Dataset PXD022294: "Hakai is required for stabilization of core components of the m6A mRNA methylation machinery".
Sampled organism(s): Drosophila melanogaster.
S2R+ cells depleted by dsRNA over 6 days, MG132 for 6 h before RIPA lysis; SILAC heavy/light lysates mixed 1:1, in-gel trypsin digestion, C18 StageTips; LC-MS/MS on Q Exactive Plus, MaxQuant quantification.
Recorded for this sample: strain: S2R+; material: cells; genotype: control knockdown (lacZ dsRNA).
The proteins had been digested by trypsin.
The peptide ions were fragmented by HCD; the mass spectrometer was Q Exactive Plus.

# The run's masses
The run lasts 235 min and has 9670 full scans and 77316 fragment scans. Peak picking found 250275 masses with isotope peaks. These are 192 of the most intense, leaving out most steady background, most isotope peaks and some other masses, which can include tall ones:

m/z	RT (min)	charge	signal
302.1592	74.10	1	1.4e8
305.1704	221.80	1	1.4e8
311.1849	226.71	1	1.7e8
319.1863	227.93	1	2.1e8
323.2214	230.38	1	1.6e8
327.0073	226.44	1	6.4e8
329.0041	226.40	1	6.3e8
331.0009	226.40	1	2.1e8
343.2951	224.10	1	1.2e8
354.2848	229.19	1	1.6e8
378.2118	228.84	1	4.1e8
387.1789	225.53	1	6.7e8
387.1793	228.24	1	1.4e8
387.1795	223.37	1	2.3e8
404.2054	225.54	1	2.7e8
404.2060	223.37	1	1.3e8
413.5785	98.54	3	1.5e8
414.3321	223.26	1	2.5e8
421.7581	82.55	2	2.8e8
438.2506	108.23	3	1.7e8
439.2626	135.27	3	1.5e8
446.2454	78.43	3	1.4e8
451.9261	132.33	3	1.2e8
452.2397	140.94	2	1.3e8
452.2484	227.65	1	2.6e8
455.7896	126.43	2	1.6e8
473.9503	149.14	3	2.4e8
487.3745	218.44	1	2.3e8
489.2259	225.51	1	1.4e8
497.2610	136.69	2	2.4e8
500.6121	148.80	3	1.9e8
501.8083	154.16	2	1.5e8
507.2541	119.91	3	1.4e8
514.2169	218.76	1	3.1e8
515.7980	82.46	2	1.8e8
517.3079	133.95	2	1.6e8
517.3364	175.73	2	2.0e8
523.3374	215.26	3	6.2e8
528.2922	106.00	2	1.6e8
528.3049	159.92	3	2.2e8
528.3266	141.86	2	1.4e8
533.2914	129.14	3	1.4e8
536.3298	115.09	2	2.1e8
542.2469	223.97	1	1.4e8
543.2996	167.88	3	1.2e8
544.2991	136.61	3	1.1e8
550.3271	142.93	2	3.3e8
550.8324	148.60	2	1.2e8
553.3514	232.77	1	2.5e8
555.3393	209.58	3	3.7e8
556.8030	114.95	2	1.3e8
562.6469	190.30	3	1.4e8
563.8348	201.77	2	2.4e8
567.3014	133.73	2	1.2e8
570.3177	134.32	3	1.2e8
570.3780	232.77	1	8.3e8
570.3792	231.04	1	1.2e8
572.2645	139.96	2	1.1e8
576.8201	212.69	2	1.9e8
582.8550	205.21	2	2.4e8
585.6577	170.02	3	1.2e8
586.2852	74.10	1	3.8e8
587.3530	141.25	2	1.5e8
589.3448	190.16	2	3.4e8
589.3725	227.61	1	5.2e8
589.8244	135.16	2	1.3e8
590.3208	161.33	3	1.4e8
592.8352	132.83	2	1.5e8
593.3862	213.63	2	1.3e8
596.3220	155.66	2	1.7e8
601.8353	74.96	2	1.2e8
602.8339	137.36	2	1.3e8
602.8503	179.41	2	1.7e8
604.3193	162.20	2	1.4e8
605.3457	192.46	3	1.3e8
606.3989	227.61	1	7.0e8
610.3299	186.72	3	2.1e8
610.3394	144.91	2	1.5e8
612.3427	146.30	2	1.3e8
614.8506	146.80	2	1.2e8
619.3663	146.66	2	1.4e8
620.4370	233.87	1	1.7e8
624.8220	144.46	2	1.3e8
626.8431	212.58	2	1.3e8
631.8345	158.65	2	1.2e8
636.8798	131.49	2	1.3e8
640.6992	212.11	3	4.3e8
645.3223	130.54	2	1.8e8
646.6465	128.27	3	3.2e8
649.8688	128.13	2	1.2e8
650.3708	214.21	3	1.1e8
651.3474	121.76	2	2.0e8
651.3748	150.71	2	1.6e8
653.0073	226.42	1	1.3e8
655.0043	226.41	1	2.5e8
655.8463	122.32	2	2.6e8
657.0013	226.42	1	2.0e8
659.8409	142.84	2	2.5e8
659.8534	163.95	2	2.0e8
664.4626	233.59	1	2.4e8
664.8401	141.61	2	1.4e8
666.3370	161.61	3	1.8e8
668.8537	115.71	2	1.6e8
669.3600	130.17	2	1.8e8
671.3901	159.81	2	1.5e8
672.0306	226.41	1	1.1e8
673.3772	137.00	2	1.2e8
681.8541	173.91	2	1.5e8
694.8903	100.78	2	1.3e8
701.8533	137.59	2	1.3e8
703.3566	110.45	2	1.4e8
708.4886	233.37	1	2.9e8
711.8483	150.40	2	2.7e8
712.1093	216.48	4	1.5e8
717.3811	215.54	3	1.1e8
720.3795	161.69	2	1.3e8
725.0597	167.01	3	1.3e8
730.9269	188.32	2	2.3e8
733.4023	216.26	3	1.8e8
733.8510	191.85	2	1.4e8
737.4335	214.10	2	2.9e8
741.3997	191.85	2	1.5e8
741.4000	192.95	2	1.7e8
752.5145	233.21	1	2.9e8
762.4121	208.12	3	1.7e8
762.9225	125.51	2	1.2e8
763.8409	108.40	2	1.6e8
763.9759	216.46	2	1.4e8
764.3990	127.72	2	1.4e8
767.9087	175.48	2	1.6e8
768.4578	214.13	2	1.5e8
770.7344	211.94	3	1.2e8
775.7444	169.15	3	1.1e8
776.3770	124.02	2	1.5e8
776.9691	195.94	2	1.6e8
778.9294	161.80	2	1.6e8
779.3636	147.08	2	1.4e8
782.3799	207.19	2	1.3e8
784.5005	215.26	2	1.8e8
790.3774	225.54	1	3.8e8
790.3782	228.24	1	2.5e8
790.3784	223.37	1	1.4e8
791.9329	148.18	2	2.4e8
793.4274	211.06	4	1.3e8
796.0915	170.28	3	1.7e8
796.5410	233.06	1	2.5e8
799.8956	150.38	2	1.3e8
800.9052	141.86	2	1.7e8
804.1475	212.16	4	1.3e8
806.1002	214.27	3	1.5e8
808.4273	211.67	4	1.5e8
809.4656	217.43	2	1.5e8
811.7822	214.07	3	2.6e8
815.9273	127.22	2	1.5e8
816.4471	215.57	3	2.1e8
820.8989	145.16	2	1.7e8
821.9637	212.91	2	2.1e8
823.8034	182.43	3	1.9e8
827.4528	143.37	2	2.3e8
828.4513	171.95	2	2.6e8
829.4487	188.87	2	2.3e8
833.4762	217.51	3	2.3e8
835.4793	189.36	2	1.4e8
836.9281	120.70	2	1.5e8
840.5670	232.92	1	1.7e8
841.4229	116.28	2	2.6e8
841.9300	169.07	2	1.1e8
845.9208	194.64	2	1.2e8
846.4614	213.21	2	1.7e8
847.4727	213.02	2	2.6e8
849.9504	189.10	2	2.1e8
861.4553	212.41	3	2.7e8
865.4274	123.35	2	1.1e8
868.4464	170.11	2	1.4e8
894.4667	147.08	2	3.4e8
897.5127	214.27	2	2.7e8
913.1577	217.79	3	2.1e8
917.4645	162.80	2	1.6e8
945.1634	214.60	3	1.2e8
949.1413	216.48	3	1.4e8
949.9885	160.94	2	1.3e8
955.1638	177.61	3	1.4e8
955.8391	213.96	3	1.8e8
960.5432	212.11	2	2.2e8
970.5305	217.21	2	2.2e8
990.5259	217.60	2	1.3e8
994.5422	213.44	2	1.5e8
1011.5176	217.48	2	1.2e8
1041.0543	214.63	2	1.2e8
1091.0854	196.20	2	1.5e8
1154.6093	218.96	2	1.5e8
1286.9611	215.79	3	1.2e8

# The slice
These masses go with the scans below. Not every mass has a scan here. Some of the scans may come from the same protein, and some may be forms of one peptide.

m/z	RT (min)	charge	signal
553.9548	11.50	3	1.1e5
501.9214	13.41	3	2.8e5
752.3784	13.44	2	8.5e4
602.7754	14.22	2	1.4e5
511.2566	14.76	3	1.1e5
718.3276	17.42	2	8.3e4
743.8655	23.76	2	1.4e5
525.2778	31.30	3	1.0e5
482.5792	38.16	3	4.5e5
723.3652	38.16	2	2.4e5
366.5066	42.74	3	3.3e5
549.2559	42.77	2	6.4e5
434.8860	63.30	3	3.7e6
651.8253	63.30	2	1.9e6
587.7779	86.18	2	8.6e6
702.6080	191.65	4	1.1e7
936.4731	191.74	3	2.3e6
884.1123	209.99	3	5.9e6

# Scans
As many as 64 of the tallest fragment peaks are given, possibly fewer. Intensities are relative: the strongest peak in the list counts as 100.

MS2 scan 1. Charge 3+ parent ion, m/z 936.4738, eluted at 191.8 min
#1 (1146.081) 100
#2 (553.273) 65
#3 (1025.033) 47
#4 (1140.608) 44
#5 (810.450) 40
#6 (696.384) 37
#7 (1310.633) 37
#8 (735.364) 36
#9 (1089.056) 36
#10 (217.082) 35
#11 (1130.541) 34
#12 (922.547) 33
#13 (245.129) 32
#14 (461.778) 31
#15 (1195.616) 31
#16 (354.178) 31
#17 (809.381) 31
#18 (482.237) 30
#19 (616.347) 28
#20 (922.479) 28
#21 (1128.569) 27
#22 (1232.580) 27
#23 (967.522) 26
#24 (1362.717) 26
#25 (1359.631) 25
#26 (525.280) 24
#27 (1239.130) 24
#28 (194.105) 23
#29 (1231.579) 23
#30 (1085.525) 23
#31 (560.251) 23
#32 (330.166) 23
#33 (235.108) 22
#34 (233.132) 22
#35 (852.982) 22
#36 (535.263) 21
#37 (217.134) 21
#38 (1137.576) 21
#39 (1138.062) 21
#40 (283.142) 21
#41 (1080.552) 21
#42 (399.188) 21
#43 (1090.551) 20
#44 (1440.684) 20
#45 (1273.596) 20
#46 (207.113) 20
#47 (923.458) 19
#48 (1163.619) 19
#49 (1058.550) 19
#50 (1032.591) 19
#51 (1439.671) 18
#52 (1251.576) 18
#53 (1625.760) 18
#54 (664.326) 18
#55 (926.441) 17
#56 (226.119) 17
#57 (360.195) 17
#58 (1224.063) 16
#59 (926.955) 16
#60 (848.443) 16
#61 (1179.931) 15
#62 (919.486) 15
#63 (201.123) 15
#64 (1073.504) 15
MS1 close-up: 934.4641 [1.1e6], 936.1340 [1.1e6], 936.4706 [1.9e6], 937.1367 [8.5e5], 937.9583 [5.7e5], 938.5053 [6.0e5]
Fragment assignments: 852.982: y14^2, 967.522: y16^2, 1025.033: y17^2, 1089.056: y18^2, 1146.081: y19^2, 1195.616: y20^2, 1239.130: y21^2, 217.082: b2, 330.166: b3, 1080.552: y18-NH3^2, 1137.576: y19-NH3^2, 399.188: b4-H2O, 1625.760: b15-NH3
Sequence: SELSVNQDNDNLVTLVHTVSFYRR via the M+1 peak
How sure: 0.90
Source protein: Anillin (scra, Q9V4P1)

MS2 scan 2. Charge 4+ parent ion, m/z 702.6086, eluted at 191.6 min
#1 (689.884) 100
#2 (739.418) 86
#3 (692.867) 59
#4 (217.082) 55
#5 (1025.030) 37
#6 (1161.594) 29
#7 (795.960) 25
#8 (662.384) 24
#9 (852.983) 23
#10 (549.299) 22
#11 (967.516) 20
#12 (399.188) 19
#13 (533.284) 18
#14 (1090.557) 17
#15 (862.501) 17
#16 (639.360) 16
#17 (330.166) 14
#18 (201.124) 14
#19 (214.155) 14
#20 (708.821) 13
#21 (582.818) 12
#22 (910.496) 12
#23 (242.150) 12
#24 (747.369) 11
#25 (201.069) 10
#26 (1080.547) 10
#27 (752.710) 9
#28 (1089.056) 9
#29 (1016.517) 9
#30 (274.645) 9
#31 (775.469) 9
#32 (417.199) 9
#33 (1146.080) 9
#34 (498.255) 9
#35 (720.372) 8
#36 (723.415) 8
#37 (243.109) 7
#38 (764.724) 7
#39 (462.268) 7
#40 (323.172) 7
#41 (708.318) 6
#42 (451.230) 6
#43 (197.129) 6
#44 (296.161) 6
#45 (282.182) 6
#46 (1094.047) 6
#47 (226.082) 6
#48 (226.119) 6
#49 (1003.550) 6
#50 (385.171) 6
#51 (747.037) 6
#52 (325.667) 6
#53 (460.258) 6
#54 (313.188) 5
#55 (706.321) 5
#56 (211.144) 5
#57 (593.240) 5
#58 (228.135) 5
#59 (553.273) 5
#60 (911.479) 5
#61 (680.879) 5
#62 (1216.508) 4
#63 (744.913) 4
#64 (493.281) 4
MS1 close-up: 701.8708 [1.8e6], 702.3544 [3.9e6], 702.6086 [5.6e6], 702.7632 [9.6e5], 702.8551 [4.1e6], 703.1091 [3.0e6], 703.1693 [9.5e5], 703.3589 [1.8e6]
Fragment assignments: 533.284: y8^2, 582.818: y9^2, 639.360: y10^2, 689.884: y11^2, 460.258: y11^3, 739.418: y12^2, 493.281: y12^3, 795.960: y13^2, 852.983: y14^2, 910.496: y15^2, 967.516: y16^2, 1025.030: y17^2, 1089.056: y18^2, 1146.080: y19^2, 217.082: b2, 330.166: b3, 417.199: b4, 1216.508: b11, 911.479: y7-NH3, 680.879: y11-H2O^2, 1016.517: y17-NH3^2, 1080.547: y18-NH3^2, 399.188: b4-H2O, 498.255: b5-H2O, 201.124: internal LS, 228.135: internal NL, 243.109: internal NQ
Sequence: SELSVNQDNDNLVTLVHTVSFYRR via the M+1 peak
How sure: 0.99
Source protein: Anillin (scra, Q9V4P1)

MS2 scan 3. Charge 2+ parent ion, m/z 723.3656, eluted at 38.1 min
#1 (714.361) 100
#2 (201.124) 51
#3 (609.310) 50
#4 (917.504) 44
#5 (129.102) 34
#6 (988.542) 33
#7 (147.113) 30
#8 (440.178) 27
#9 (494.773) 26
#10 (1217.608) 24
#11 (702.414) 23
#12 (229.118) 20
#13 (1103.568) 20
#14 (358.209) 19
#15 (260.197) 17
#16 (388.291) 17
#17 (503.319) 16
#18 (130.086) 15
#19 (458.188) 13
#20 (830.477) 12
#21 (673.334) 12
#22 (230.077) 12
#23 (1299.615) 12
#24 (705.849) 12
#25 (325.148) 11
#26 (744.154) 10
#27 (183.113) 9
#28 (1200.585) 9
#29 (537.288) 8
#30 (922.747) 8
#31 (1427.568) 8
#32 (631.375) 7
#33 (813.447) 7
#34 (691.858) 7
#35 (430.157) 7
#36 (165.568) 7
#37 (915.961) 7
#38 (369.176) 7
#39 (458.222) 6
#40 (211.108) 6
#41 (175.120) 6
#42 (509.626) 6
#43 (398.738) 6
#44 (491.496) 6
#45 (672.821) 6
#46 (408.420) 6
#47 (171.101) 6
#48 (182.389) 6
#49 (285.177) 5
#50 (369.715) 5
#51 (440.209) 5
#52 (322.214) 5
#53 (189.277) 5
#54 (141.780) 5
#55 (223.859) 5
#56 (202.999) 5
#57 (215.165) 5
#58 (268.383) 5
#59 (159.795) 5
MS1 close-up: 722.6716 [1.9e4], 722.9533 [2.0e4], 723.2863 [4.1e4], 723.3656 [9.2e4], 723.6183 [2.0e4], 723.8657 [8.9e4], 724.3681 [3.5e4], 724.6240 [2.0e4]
Fragment assignments: 147.113: y1, 260.197: y2, 388.291: y3, 503.319: y4, 631.375: y5, 702.414: y6, 830.477: y7, 917.504: y8, 988.542: y9, 494.773: y9^2, 1103.568: y10, 1217.608: y11, 609.310: y11^2, 229.118: b2, 458.188: b4, 1299.615: b12, 129.102: y1-H2O, 130.086: y1-NH3, 813.447: y7-NH3, 1200.585: y11-NH3, 211.108: b2-H2O, 325.148: b3-H2O, 440.178: b4-H2O, 201.124: a2, 714.361: precursor-H2O^2, 230.077: internal ND
Sequence: EVNDASQAQDKIK
How sure: 0.99
Source protein: Anillin (scra, Q9V4P1)

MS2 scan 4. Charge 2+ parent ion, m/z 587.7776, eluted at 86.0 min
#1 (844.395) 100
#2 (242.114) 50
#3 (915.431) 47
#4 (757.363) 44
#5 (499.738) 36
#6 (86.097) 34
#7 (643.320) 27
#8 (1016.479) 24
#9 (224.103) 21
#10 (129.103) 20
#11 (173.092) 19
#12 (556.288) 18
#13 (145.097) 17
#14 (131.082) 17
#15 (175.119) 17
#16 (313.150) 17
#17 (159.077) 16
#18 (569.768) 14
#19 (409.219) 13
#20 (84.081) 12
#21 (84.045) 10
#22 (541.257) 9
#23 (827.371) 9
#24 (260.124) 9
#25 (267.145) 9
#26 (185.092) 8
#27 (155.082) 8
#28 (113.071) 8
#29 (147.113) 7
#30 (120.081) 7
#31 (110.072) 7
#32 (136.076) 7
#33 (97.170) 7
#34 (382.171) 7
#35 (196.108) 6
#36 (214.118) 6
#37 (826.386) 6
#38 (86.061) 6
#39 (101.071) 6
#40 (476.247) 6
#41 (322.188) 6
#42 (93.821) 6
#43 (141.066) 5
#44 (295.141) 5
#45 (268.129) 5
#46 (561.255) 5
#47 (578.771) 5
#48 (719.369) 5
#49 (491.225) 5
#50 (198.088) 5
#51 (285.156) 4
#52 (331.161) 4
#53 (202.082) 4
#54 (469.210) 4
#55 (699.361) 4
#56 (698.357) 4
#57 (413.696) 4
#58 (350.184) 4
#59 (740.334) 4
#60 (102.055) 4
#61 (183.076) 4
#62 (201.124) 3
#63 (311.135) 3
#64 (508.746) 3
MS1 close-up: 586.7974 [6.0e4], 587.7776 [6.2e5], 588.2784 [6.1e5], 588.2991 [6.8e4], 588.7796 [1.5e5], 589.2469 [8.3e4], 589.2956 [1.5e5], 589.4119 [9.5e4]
Fragment assignments: 175.119: y1, 322.188: y2, 409.219: y3, 556.288: y4, 643.320: y5, 757.363: y6, 844.395: y7, 915.431: y8, 1016.479: y9, 508.746: y9^2, 159.077: b2, 260.124: b3, 331.161: b4, 740.334: y6-NH3, 826.386: y7-H2O, 827.371: y7-NH3, 413.696: y7-H2O^2, 499.738: y9-H2O^2, 141.066: b2-H2O, 242.114: b3-H2O, 313.150: b4-H2O, 131.082: a2, 578.771: precursor-H2O^2, 145.097: internal TA-CO, 155.082: internal TA-H2O, 173.092: internal TA, 202.082: internal SN, 469.210: internal SFSF, 120.081: F immonium
Sequence: GTTASNSFSFR
How sure: 0.99
Source protein: Anillin (scra, Q9V4P1)

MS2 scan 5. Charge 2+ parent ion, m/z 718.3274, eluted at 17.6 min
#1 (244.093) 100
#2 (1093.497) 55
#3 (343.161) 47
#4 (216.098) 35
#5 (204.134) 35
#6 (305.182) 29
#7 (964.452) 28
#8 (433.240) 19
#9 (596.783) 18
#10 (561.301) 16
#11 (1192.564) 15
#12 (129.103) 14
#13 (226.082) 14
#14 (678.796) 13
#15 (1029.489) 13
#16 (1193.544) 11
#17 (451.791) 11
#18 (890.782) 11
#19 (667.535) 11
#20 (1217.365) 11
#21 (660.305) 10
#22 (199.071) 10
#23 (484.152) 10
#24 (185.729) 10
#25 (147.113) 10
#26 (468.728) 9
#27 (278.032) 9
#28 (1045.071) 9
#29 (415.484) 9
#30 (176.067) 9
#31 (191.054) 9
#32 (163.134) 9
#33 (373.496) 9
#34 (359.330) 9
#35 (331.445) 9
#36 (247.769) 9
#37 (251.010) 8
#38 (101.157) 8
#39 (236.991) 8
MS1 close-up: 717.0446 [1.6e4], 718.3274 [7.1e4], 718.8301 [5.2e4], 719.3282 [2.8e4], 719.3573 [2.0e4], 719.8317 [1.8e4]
Fragment assignments: 147.113: y1, 204.134: y2, 305.182: y3, 433.240: y4, 561.301: y5, 964.452: y8, 1093.497: y9, 1192.564: y10, 596.783: y10^2, 244.093: b2, 343.161: b3, 129.103: y1-H2O, 226.082: b2-H2O, 216.098: a2
Sequence: NEVEM[+15.9949]QQQQTGK
How sure: 0.99
Source protein: Anillin (scra, Q9V4P1)

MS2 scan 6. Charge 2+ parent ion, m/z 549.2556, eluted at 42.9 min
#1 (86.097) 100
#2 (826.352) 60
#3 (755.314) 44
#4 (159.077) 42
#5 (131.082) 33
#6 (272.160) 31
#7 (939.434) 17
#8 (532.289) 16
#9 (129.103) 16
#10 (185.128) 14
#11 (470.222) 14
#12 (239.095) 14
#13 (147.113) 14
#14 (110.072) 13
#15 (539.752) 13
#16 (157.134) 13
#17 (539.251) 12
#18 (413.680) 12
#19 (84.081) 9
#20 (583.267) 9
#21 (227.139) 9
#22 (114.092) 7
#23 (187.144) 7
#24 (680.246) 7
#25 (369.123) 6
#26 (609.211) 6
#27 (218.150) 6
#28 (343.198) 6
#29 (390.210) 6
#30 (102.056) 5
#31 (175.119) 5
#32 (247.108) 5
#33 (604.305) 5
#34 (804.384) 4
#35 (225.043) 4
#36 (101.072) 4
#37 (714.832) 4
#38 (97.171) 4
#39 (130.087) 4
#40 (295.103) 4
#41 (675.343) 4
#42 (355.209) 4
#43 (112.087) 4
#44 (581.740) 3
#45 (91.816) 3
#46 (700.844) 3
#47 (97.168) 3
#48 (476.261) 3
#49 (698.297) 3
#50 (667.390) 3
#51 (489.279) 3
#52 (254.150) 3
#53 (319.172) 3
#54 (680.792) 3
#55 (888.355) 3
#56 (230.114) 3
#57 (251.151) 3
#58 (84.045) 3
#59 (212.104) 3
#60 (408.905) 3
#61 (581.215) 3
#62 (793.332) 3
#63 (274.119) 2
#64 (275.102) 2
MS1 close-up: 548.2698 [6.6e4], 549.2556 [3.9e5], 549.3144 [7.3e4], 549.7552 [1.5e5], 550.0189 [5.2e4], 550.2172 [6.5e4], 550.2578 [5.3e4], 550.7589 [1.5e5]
Fragment assignments: 147.113: y1, 218.150: y2, 355.209: y3, 583.267: y4, 698.297: y5, 755.314: y6, 826.352: y7, 413.680: y7^2, 939.434: y8, 470.222: y8^2, 159.077: b2, 272.160: b3, 343.198: b4, 129.103: y1-H2O, 130.087: y1-NH3, 254.150: b3-H2O, 131.082: a2, 157.134: internal AL-CO, 185.128: internal AL, 84.081: K-NH3 immonium, 86.097: L/I immonium, 110.072: H immonium
Sequence: SALAGDC[+125.0477]HAK
How sure: 0.99
Source protein: Anillin (scra, Q9V4P1)

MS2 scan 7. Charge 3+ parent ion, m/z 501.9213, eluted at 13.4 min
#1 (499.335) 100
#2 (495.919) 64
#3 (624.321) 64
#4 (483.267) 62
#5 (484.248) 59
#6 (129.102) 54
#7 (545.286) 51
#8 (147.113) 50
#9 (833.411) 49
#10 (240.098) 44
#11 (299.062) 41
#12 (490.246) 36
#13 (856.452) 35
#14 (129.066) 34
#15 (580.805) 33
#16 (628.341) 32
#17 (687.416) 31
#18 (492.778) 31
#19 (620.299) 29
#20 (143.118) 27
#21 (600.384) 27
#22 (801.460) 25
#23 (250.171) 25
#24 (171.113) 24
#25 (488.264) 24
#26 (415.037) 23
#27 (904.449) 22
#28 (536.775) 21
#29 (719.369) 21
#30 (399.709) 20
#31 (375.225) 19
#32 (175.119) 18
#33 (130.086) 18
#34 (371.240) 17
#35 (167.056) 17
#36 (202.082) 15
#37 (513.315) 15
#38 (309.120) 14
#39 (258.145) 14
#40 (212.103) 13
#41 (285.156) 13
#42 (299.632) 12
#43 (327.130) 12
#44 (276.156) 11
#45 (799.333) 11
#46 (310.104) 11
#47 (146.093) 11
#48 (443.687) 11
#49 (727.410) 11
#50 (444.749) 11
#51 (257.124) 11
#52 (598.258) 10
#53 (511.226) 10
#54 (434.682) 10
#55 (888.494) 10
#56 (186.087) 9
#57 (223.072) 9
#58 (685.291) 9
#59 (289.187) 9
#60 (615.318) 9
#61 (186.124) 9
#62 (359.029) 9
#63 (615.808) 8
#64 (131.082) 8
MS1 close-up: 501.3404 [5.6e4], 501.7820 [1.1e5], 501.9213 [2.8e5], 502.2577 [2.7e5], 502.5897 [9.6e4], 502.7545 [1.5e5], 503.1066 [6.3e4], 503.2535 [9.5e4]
Fragment assignments: 147.113: y1, 499.335: y4, 250.171: y4^2, 600.384: y5, 687.416: y6, 801.460: y7, 888.494: y8, 444.749: y8^2, 488.264: y9^2, 545.286: y10^2, 580.805: y11^2, 624.321: y12^2, 257.124: b2, 129.102: y1-H2O, 130.086: y1-NH3, 536.775: y10-NH3^2, 615.318: y12-H2O^2, 615.808: y12-NH3^2, 240.098: b2-NH3, 327.130: b3-NH3, 511.226: b5-H2O, 598.258: b6-H2O, 685.291: b7-H2O, 799.333: b8-H2O, 495.919: precursor-H2O^3, 186.087: internal AN, 202.082: internal NS
Sequence: QQSANSSNSTPVRK
How sure: 0.99
Source protein: Anillin (scra, Q9V4P1)
Probably co-isolated: VANVNNSSAK, charge 2, m/z 502.26; its peaks: 171.113: b2, 285.156: b3, 620.299: y6, 719.369: y7, 833.411: y8, 904.449: y9

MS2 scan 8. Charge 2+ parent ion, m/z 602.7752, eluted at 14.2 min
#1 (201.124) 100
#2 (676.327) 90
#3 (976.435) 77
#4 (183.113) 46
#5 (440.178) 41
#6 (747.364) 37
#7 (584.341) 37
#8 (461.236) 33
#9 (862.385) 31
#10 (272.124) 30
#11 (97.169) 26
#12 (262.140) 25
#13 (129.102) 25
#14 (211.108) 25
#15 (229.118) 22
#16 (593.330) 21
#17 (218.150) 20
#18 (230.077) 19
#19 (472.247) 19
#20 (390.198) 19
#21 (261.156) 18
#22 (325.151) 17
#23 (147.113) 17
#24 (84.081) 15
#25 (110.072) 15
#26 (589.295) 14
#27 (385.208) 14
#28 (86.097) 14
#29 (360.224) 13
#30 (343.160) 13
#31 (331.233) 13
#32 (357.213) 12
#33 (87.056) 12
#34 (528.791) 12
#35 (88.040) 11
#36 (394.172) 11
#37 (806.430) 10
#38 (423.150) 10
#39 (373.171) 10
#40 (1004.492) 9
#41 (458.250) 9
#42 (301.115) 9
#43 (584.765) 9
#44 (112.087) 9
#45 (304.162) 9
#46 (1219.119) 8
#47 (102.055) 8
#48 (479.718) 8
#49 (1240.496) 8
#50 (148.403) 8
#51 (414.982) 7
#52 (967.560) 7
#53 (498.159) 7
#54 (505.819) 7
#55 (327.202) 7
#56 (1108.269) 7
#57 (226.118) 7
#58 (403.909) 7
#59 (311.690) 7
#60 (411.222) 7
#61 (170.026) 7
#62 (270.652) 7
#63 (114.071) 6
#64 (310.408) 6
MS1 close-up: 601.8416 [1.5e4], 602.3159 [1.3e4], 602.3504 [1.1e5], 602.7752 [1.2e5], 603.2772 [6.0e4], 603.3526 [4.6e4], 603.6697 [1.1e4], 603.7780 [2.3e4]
Against scan 3, the neutral mass is about 241.18 Da lighter. Recurring here: that scan's b2 and y1. Shifted by that mass: scan 3's y4 to 262.140 (y2 here), y5 to 390.198 (y3 here), y6 to 461.236 (y4 here), y7 to 589.295 (y5 here), y8 to 676.327 (y6 here).
Fragment assignments: 147.113: y1, 262.140: y2, 390.198: y3, 461.236: y4, 589.295: y5, 676.327: y6, 747.364: y7, 862.385: y8, 976.435: y9, 229.118: b2, 343.160: b3, 129.102: y1-H2O, 373.171: y3-NH3, 479.718: y9-H2O^2, 211.108: b2-H2O, 325.151: b3-H2O, 440.178: b4-H2O, 102.055: a1, 201.124: a2, 230.077: internal ND, 301.115: internal NDA, 84.081: K-NH3 immonium, 87.056: N immonium, 88.040: D immonium
Sequence: EVNDASQAQDK
How sure: 0.99
Source protein: Anillin (scra, Q9V4P1)

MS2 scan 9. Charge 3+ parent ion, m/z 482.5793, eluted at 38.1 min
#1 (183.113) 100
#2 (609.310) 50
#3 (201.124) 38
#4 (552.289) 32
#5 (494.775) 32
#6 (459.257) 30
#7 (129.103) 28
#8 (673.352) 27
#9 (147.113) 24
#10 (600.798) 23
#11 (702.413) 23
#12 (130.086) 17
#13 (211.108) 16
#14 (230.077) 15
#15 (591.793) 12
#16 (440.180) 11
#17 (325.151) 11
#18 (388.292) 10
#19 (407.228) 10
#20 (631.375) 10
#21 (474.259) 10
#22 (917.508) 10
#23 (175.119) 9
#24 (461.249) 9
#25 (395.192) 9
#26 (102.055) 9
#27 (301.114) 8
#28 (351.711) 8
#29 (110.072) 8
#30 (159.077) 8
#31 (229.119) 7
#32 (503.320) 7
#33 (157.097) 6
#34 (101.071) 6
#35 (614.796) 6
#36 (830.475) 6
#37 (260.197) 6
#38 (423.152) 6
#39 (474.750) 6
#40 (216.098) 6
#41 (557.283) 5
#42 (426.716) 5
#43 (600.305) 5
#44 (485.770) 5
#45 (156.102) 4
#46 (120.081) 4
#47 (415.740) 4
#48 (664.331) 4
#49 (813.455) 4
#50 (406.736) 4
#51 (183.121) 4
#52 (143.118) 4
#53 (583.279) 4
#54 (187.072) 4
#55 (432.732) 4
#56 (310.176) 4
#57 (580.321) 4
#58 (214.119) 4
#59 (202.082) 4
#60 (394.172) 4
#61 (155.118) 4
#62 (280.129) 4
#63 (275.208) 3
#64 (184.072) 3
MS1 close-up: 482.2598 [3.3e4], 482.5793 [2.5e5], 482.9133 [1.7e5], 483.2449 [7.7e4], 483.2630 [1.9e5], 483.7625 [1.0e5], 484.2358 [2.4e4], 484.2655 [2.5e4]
The same neutral mass as scan 3, at another charge and at about the same time. Recurring here: that scan's y3, y4, y5, y6, y7, y8, y9^2 and y11^2.
Fragment assignments: 147.113: y1, 260.197: y2, 388.292: y3, 503.320: y4, 631.375: y5, 702.413: y6, 351.711: y6^2, 830.475: y7, 415.740: y7^2, 917.508: y8, 459.257: y8^2, 494.775: y9^2, 552.289: y10^2, 609.310: y11^2, 229.119: b2, 129.103: y1-H2O, 130.086: y1-NH3, 406.736: y7-H2O^2, 407.228: y7-NH3^2, 485.770: y9-H2O^2, 600.305: y11-H2O^2, 600.798: y11-NH3^2, 211.108: b2-H2O, 325.151: b3-H2O, 440.180: b4-H2O, 102.055: a1, 201.124: a2, 159.077: internal AS, 187.072: internal DA, 202.082: internal ND-CO, 214.119: internal VN, 216.098: internal SQ, 230.077: internal ND, 301.114: internal NDA, 101.071: Q immonium
Sequence: EVNDASQAQDKIK
How sure: 0.99
Source protein: Anillin (scra, Q9V4P1)

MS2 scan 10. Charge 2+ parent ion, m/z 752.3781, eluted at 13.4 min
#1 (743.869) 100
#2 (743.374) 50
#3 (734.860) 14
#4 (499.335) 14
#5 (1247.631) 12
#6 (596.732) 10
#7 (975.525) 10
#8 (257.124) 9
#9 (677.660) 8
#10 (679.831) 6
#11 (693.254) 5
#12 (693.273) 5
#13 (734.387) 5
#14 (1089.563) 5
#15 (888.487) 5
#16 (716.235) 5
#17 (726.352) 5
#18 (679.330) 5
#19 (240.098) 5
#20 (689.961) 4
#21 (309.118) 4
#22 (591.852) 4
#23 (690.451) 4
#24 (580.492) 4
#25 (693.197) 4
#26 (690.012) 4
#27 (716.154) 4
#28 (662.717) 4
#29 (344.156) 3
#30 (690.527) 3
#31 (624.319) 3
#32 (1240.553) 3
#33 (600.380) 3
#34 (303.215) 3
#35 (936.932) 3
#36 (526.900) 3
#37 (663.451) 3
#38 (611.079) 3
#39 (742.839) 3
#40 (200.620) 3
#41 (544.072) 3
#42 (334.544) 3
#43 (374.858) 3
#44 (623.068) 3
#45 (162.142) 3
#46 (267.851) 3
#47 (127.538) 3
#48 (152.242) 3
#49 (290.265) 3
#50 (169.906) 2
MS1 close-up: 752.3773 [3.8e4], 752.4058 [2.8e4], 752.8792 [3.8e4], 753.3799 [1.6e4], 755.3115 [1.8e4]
The same neutral mass as scan 7, in a different charge state and at about the same time. Shared peaks include scan 7's b2, y4, y5, y8 and y12^2.
Fragment assignments: 303.215: y2, 499.335: y4, 600.380: y5, 888.487: y8, 975.525: y9, 1089.563: y10, 1247.631: y12, 624.319: y12^2, 257.124: b2, 344.156: b3, 679.330: b13^2, 679.831: y13-NH3^2, 240.098: b2-NH3, 743.374: precursor-H2O^2, 743.869: precursor-NH3^2
Sequence: QQSANSSNSTPVRK
How sure: 0.99
Source protein: Anillin (scra, Q9V4P1)

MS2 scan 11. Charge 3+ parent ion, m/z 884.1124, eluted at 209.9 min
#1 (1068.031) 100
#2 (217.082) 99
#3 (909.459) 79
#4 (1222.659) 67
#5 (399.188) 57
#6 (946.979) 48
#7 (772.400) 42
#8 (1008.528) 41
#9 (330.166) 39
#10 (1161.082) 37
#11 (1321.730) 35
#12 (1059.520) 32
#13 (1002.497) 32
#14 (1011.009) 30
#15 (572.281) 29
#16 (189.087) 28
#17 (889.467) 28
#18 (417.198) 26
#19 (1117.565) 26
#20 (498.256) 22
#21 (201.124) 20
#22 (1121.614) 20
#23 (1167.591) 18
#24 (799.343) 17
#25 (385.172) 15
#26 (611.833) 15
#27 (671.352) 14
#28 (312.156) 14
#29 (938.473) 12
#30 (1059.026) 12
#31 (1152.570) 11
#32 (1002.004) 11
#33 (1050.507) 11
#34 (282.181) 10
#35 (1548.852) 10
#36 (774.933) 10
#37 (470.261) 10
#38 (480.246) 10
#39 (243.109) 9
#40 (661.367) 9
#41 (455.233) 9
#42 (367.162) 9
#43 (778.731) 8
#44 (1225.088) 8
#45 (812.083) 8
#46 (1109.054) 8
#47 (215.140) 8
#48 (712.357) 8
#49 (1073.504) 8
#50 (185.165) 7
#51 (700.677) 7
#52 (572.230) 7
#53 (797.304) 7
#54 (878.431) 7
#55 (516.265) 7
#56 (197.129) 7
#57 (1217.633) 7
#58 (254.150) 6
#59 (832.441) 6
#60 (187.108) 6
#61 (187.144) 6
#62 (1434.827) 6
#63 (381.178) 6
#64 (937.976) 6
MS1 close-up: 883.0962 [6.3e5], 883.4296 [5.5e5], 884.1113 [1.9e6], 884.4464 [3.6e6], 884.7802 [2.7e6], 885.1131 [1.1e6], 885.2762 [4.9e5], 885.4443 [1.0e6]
Fragment assignments: 572.281: y4, 671.352: y5, 772.400: y6, 909.459: y7, 455.233: y7^2, 1008.528: y8, 1121.614: y9, 1222.659: y10, 611.833: y10^2, 1321.730: y11, 661.367: y11^2, 1548.852: y13, 774.933: y13^2, 832.441: y14^2, 889.467: y15^2, 946.979: y16^2, 1011.009: y17^2, 1068.031: y18^2, 1117.565: y19^2, 1161.082: y20^2, 1217.633: y21^2, 812.083: y21^3, 217.082: b2, 330.166: b3, 417.198: b4, 516.265: b5, 937.976: y16-H2O^2, 938.473: y16-NH3^2, 1002.004: y17-H2O^2, 1002.497: y17-NH3^2, 1059.026: y18-H2O^2, 1059.520: y18-NH3^2, 1109.054: y19-NH3^2, 1152.570: y20-NH3^2, 312.156: b3-H2O, 399.188: b4-H2O, 498.256: b5-H2O, 189.087: a2, 878.431: precursor-NH3^3, 187.108: internal SV, 187.144: internal TL-CO, 197.129: internal TL-H2O, 201.124: internal LS, 215.140: internal TL, 243.109: internal NQ
Sequence: SELSVNQDNDNLVTLVHTVSFYR
How sure: 0.99
Source protein: Anillin (scra, Q9V4P1)

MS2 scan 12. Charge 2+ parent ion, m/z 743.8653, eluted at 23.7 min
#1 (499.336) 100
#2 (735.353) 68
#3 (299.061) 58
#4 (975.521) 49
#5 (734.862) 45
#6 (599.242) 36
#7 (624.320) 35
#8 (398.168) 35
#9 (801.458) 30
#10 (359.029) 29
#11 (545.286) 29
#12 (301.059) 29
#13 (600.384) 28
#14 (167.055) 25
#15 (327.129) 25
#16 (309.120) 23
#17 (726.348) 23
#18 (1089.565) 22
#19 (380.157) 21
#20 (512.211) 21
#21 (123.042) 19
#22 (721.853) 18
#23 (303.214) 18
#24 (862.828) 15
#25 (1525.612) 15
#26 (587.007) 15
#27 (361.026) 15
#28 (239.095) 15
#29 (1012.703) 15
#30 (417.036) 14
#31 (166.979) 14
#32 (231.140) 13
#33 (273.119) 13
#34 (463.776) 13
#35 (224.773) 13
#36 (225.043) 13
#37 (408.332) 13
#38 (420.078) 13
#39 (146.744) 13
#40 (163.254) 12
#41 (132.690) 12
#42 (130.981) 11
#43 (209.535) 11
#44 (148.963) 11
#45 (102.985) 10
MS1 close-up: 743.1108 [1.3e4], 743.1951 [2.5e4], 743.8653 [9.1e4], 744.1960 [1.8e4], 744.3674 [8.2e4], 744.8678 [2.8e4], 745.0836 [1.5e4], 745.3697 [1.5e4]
Relative to scan 10, this peptide measures about 17.03 Da lighter. Recurring here: scan 10's y2, y4, y5, y9, y10 and y12^2. Moved by the same mass: scan 10's b3 to 327.129.
Fragment assignments: 303.214: y2, 499.336: y4, 600.384: y5, 801.458: y7, 975.521: y9, 1089.565: y10, 545.286: y10^2, 624.320: y12^2, 327.129: b3, 398.168: b4, 512.211: b5, 599.242: b6, 309.120: b3-H2O, 380.157: b4-H2O, 734.862: precursor-H2O^2, 735.353: precursor-NH3^2, 273.119: internal SAN
Sequence: [-17.0265]-QQSANSSNSTPVRK
How sure: 0.99
Source protein: Anillin (scra, Q9V4P1)

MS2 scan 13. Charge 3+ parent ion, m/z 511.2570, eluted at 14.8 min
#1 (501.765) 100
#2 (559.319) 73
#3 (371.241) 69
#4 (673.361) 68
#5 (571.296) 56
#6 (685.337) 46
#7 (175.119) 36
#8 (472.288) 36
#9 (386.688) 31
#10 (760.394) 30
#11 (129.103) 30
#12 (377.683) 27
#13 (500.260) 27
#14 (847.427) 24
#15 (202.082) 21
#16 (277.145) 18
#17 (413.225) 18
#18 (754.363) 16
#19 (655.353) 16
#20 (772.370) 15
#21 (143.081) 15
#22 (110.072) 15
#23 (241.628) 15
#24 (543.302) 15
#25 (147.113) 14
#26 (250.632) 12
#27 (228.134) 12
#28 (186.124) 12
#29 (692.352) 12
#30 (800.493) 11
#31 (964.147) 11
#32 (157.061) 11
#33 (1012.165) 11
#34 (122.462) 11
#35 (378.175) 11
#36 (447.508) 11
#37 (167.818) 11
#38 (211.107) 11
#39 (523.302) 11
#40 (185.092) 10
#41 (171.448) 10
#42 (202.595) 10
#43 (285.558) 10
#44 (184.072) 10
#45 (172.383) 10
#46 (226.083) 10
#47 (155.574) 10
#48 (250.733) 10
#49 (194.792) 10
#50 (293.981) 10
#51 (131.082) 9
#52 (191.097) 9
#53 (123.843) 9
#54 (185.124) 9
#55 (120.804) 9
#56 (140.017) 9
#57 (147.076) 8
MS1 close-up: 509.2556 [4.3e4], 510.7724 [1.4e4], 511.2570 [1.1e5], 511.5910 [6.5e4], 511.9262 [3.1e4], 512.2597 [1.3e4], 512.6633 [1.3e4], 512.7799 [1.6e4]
Fragment assignments: 175.119: y1, 371.241: y3, 186.124: y3^2, 472.288: y4, 559.319: y5, 673.361: y6, 760.394: y7, 847.427: y8, 413.225: b3, 500.260: b4, 250.632: b4^2, 571.296: b5, 685.337: b6, 772.370: b7, 386.688: b7^2, 228.134: y4-NH3^2, 655.353: y6-H2O, 241.628: b4-H2O^2, 277.145: b5-H2O^2, 754.363: b7-H2O, 377.683: b7-H2O^2, 378.175: b7-NH3^2, 543.302: a5, 184.072: internal NS-H2O, 202.082: internal NS
Sequence: RQQSANSSNSTPVR
How sure: 0.99
Source protein: Anillin (scra, Q9V4P1)

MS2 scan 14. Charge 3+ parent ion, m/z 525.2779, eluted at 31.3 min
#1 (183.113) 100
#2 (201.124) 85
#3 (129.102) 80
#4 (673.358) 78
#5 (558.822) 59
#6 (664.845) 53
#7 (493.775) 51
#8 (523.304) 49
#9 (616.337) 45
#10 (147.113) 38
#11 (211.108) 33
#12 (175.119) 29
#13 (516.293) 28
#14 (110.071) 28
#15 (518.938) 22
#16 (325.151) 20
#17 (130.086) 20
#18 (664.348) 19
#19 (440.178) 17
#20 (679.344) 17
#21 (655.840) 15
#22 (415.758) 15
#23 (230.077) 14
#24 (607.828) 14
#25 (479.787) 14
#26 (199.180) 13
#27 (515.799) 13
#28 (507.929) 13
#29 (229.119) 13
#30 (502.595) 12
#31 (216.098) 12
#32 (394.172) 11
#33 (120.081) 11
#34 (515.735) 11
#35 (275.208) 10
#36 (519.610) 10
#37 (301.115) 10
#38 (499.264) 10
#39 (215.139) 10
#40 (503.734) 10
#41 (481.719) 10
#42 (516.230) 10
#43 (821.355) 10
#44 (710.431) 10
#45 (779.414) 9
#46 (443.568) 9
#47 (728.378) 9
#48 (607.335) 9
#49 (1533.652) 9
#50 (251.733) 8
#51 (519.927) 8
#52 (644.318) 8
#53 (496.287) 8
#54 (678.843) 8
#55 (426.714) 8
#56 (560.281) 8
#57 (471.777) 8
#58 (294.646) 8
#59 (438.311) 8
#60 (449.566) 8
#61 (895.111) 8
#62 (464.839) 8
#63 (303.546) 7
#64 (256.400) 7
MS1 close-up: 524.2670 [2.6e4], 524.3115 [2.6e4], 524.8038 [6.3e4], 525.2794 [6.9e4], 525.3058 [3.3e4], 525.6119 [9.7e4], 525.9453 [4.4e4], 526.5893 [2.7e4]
Compared with scan 3, this peptide measures about 128.10 Da heavier. Shared peaks include scan 3's b2 and y1. Moved by the same mass, divided by the ion's charge: that scan's y9^2 to 558.822 (y10^2 here), y11^2 to 673.358 (y12^2 here).
Fragment assignments: 147.113: y1, 275.208: y2, 415.758: y7^2, 479.787: y8^2, 523.304: y9^2, 558.822: y10^2, 616.337: y11^2, 673.358: y12^2, 229.119: b2, 129.102: y1-H2O, 130.086: y1-NH3, 607.335: y11-H2O^2, 607.828: y11-NH3^2, 664.348: y12-H2O^2, 664.845: y12-NH3^2, 211.108: b2-H2O, 325.151: b3-H2O, 440.178: b4-H2O, 201.124: a2, 216.098: internal SQ, 230.077: internal ND, 301.115: internal NDA
Sequence: EVNDASQAQDKIKK
How sure: 0.99
Source protein: Anillin (scra, Q9V4P1)

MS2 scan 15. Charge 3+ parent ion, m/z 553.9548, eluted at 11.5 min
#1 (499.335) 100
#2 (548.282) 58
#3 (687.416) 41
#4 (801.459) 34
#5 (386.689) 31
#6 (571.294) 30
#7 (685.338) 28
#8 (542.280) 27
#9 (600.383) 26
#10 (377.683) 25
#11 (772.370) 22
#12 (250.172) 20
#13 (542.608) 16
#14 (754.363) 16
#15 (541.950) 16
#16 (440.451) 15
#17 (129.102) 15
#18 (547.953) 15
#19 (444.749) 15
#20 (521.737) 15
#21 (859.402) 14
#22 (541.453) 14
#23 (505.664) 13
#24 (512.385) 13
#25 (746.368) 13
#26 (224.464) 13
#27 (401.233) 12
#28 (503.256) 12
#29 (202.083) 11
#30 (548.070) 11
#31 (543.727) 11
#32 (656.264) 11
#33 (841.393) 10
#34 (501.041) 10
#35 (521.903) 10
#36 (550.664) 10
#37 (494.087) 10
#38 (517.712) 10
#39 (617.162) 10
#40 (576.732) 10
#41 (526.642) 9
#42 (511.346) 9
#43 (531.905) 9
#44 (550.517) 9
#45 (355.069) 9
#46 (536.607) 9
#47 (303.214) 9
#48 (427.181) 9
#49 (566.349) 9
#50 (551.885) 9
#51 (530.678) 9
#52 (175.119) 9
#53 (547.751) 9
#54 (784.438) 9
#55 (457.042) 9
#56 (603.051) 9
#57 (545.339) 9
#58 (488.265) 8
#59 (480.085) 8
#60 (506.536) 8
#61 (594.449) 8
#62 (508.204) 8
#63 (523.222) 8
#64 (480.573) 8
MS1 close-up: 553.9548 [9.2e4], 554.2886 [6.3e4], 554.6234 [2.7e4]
Relative to scan 13, this peptide measures about 128.09 Da heavier. Shared peaks include scan 13's b5, b6, b7 and b7^2. Moved by the same mass, divided by the ion's charge: that scan's y1 to 303.214 (y2 here), y3 to 499.335 (y4 here), y3^2 to 250.172 (y4^2 here), y4 to 600.383 (y5 here), y5 to 687.416 (y6 here).
Fragment assignments: 303.214: y2, 499.335: y4, 250.172: y4^2, 600.383: y5, 687.416: y6, 801.459: y7, 401.233: y7^2, 444.749: y8^2, 488.265: y9^2, 571.294: b5, 685.338: b6, 772.370: b7, 386.689: b7^2, 859.402: b8, 129.102: y1-H2O, 784.438: y7-NH3, 754.363: b7-H2O, 377.683: b7-H2O^2, 841.393: b8-H2O, 521.737: b10-H2O^2, 547.953: precursor-H2O^3, 548.282: precursor-NH3^3, 202.083: internal NS
Sequence: RQQSANSSNSTPVRK
How sure: 0.99
Source protein: Anillin (scra, Q9V4P1)

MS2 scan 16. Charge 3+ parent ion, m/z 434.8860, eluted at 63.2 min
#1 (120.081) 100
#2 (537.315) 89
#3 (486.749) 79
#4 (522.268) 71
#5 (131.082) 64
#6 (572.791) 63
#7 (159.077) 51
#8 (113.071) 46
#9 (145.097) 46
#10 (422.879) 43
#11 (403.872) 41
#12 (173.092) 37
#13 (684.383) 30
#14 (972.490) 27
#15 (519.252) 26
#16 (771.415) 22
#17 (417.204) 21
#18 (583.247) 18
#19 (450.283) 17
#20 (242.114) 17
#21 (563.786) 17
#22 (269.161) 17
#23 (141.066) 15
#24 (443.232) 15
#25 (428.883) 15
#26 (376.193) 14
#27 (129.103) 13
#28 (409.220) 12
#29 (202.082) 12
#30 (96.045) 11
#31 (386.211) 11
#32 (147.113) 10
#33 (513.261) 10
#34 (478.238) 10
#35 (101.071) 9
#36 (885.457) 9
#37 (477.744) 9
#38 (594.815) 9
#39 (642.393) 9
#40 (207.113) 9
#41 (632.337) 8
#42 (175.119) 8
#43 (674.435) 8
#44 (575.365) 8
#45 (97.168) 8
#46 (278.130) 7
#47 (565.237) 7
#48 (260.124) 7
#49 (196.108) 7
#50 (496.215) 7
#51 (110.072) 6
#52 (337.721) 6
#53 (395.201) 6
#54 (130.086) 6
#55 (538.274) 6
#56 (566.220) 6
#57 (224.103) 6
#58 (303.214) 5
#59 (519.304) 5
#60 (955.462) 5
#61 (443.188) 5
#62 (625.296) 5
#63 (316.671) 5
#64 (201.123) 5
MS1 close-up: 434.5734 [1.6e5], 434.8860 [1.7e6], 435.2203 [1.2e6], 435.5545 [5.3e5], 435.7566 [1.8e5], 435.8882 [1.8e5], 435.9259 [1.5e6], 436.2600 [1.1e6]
Against scan 4, the neutral mass is about 128.10 Da heavier. Shared peaks include scan 4's b2 and b3. Shifted by that mass: scan 4's y1 to 303.214 (y2 here), y2 to 450.283 (y3 here), y3 to 537.315 (y4 here), y4 to 684.383 (y5 here), y5 to 771.415 (y6 here).
Fragment assignments: 147.113: y1, 303.214: y2, 450.283: y3, 537.315: y4, 269.161: y4^2, 684.383: y5, 771.415: y6, 386.211: y6^2, 885.457: y7, 443.232: y7^2, 972.490: y8, 486.749: y8^2, 522.268: y9^2, 572.791: y10^2, 159.077: b2, 260.124: b3, 129.103: y1-H2O, 130.086: y1-NH3, 519.304: y4-H2O, 955.462: y8-NH3, 477.744: y8-H2O^2, 478.238: y8-NH3^2, 513.261: y9-H2O^2, 563.786: y10-H2O^2, 141.066: b2-H2O, 242.114: b3-H2O, 131.082: a2, 428.883: precursor-H2O^3, 145.097: internal TA-CO, 173.092: internal TA, 202.082: internal SN, 538.274: internal FSFR, 120.081: F immonium
Sequence: GTTASNSFSFRK
How sure: 0.99
Source protein: Anillin (scra, Q9V4P1)

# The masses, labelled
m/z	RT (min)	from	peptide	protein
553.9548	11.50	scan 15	RQQSANSSNSTPVRK	scra
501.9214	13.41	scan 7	QQSANSSNSTPVRK	scra
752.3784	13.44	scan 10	QQSANSSNSTPVRK	scra
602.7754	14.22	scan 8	EVNDASQAQDK	scra
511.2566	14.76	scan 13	RQQSANSSNSTPVR	scra
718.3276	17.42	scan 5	NEVEM[+15.9949]QQQQTGK	scra
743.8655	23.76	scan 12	[-17.0265]-QQSANSSNSTPVRK	scra
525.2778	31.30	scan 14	EVNDASQAQDKIKK	scra
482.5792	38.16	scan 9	EVNDASQAQDKIK	scra
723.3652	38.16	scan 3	EVNDASQAQDKIK	scra
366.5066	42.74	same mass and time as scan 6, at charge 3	SALAGDC[+125.0477]HAK	scra
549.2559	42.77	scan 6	SALAGDC[+125.0477]HAK	scra
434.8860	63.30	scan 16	GTTASNSFSFRK	scra
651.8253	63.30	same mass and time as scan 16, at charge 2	GTTASNSFSFRK	scra
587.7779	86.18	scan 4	GTTASNSFSFR	scra
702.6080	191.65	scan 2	SELSVNQDNDNLVTLVHTVSFYRR via the M+1 peak	scra
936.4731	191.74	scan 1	SELSVNQDNDNLVTLVHTVSFYRR via the M+1 peak	scra
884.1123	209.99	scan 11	SELSVNQDNDNLVTLVHTVSFYR	scra

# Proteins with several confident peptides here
- Scans 1, 2, 3, 4, 5, 6, 7, 8, 9, 10, 11, 12, 13, 14, 15 and 16: 12 peptides of Anillin (scra, Q9V4P1). These scans cover residues 634-645, 708-719, 751-788, 798-807 and 843-856 of its 1239 residues.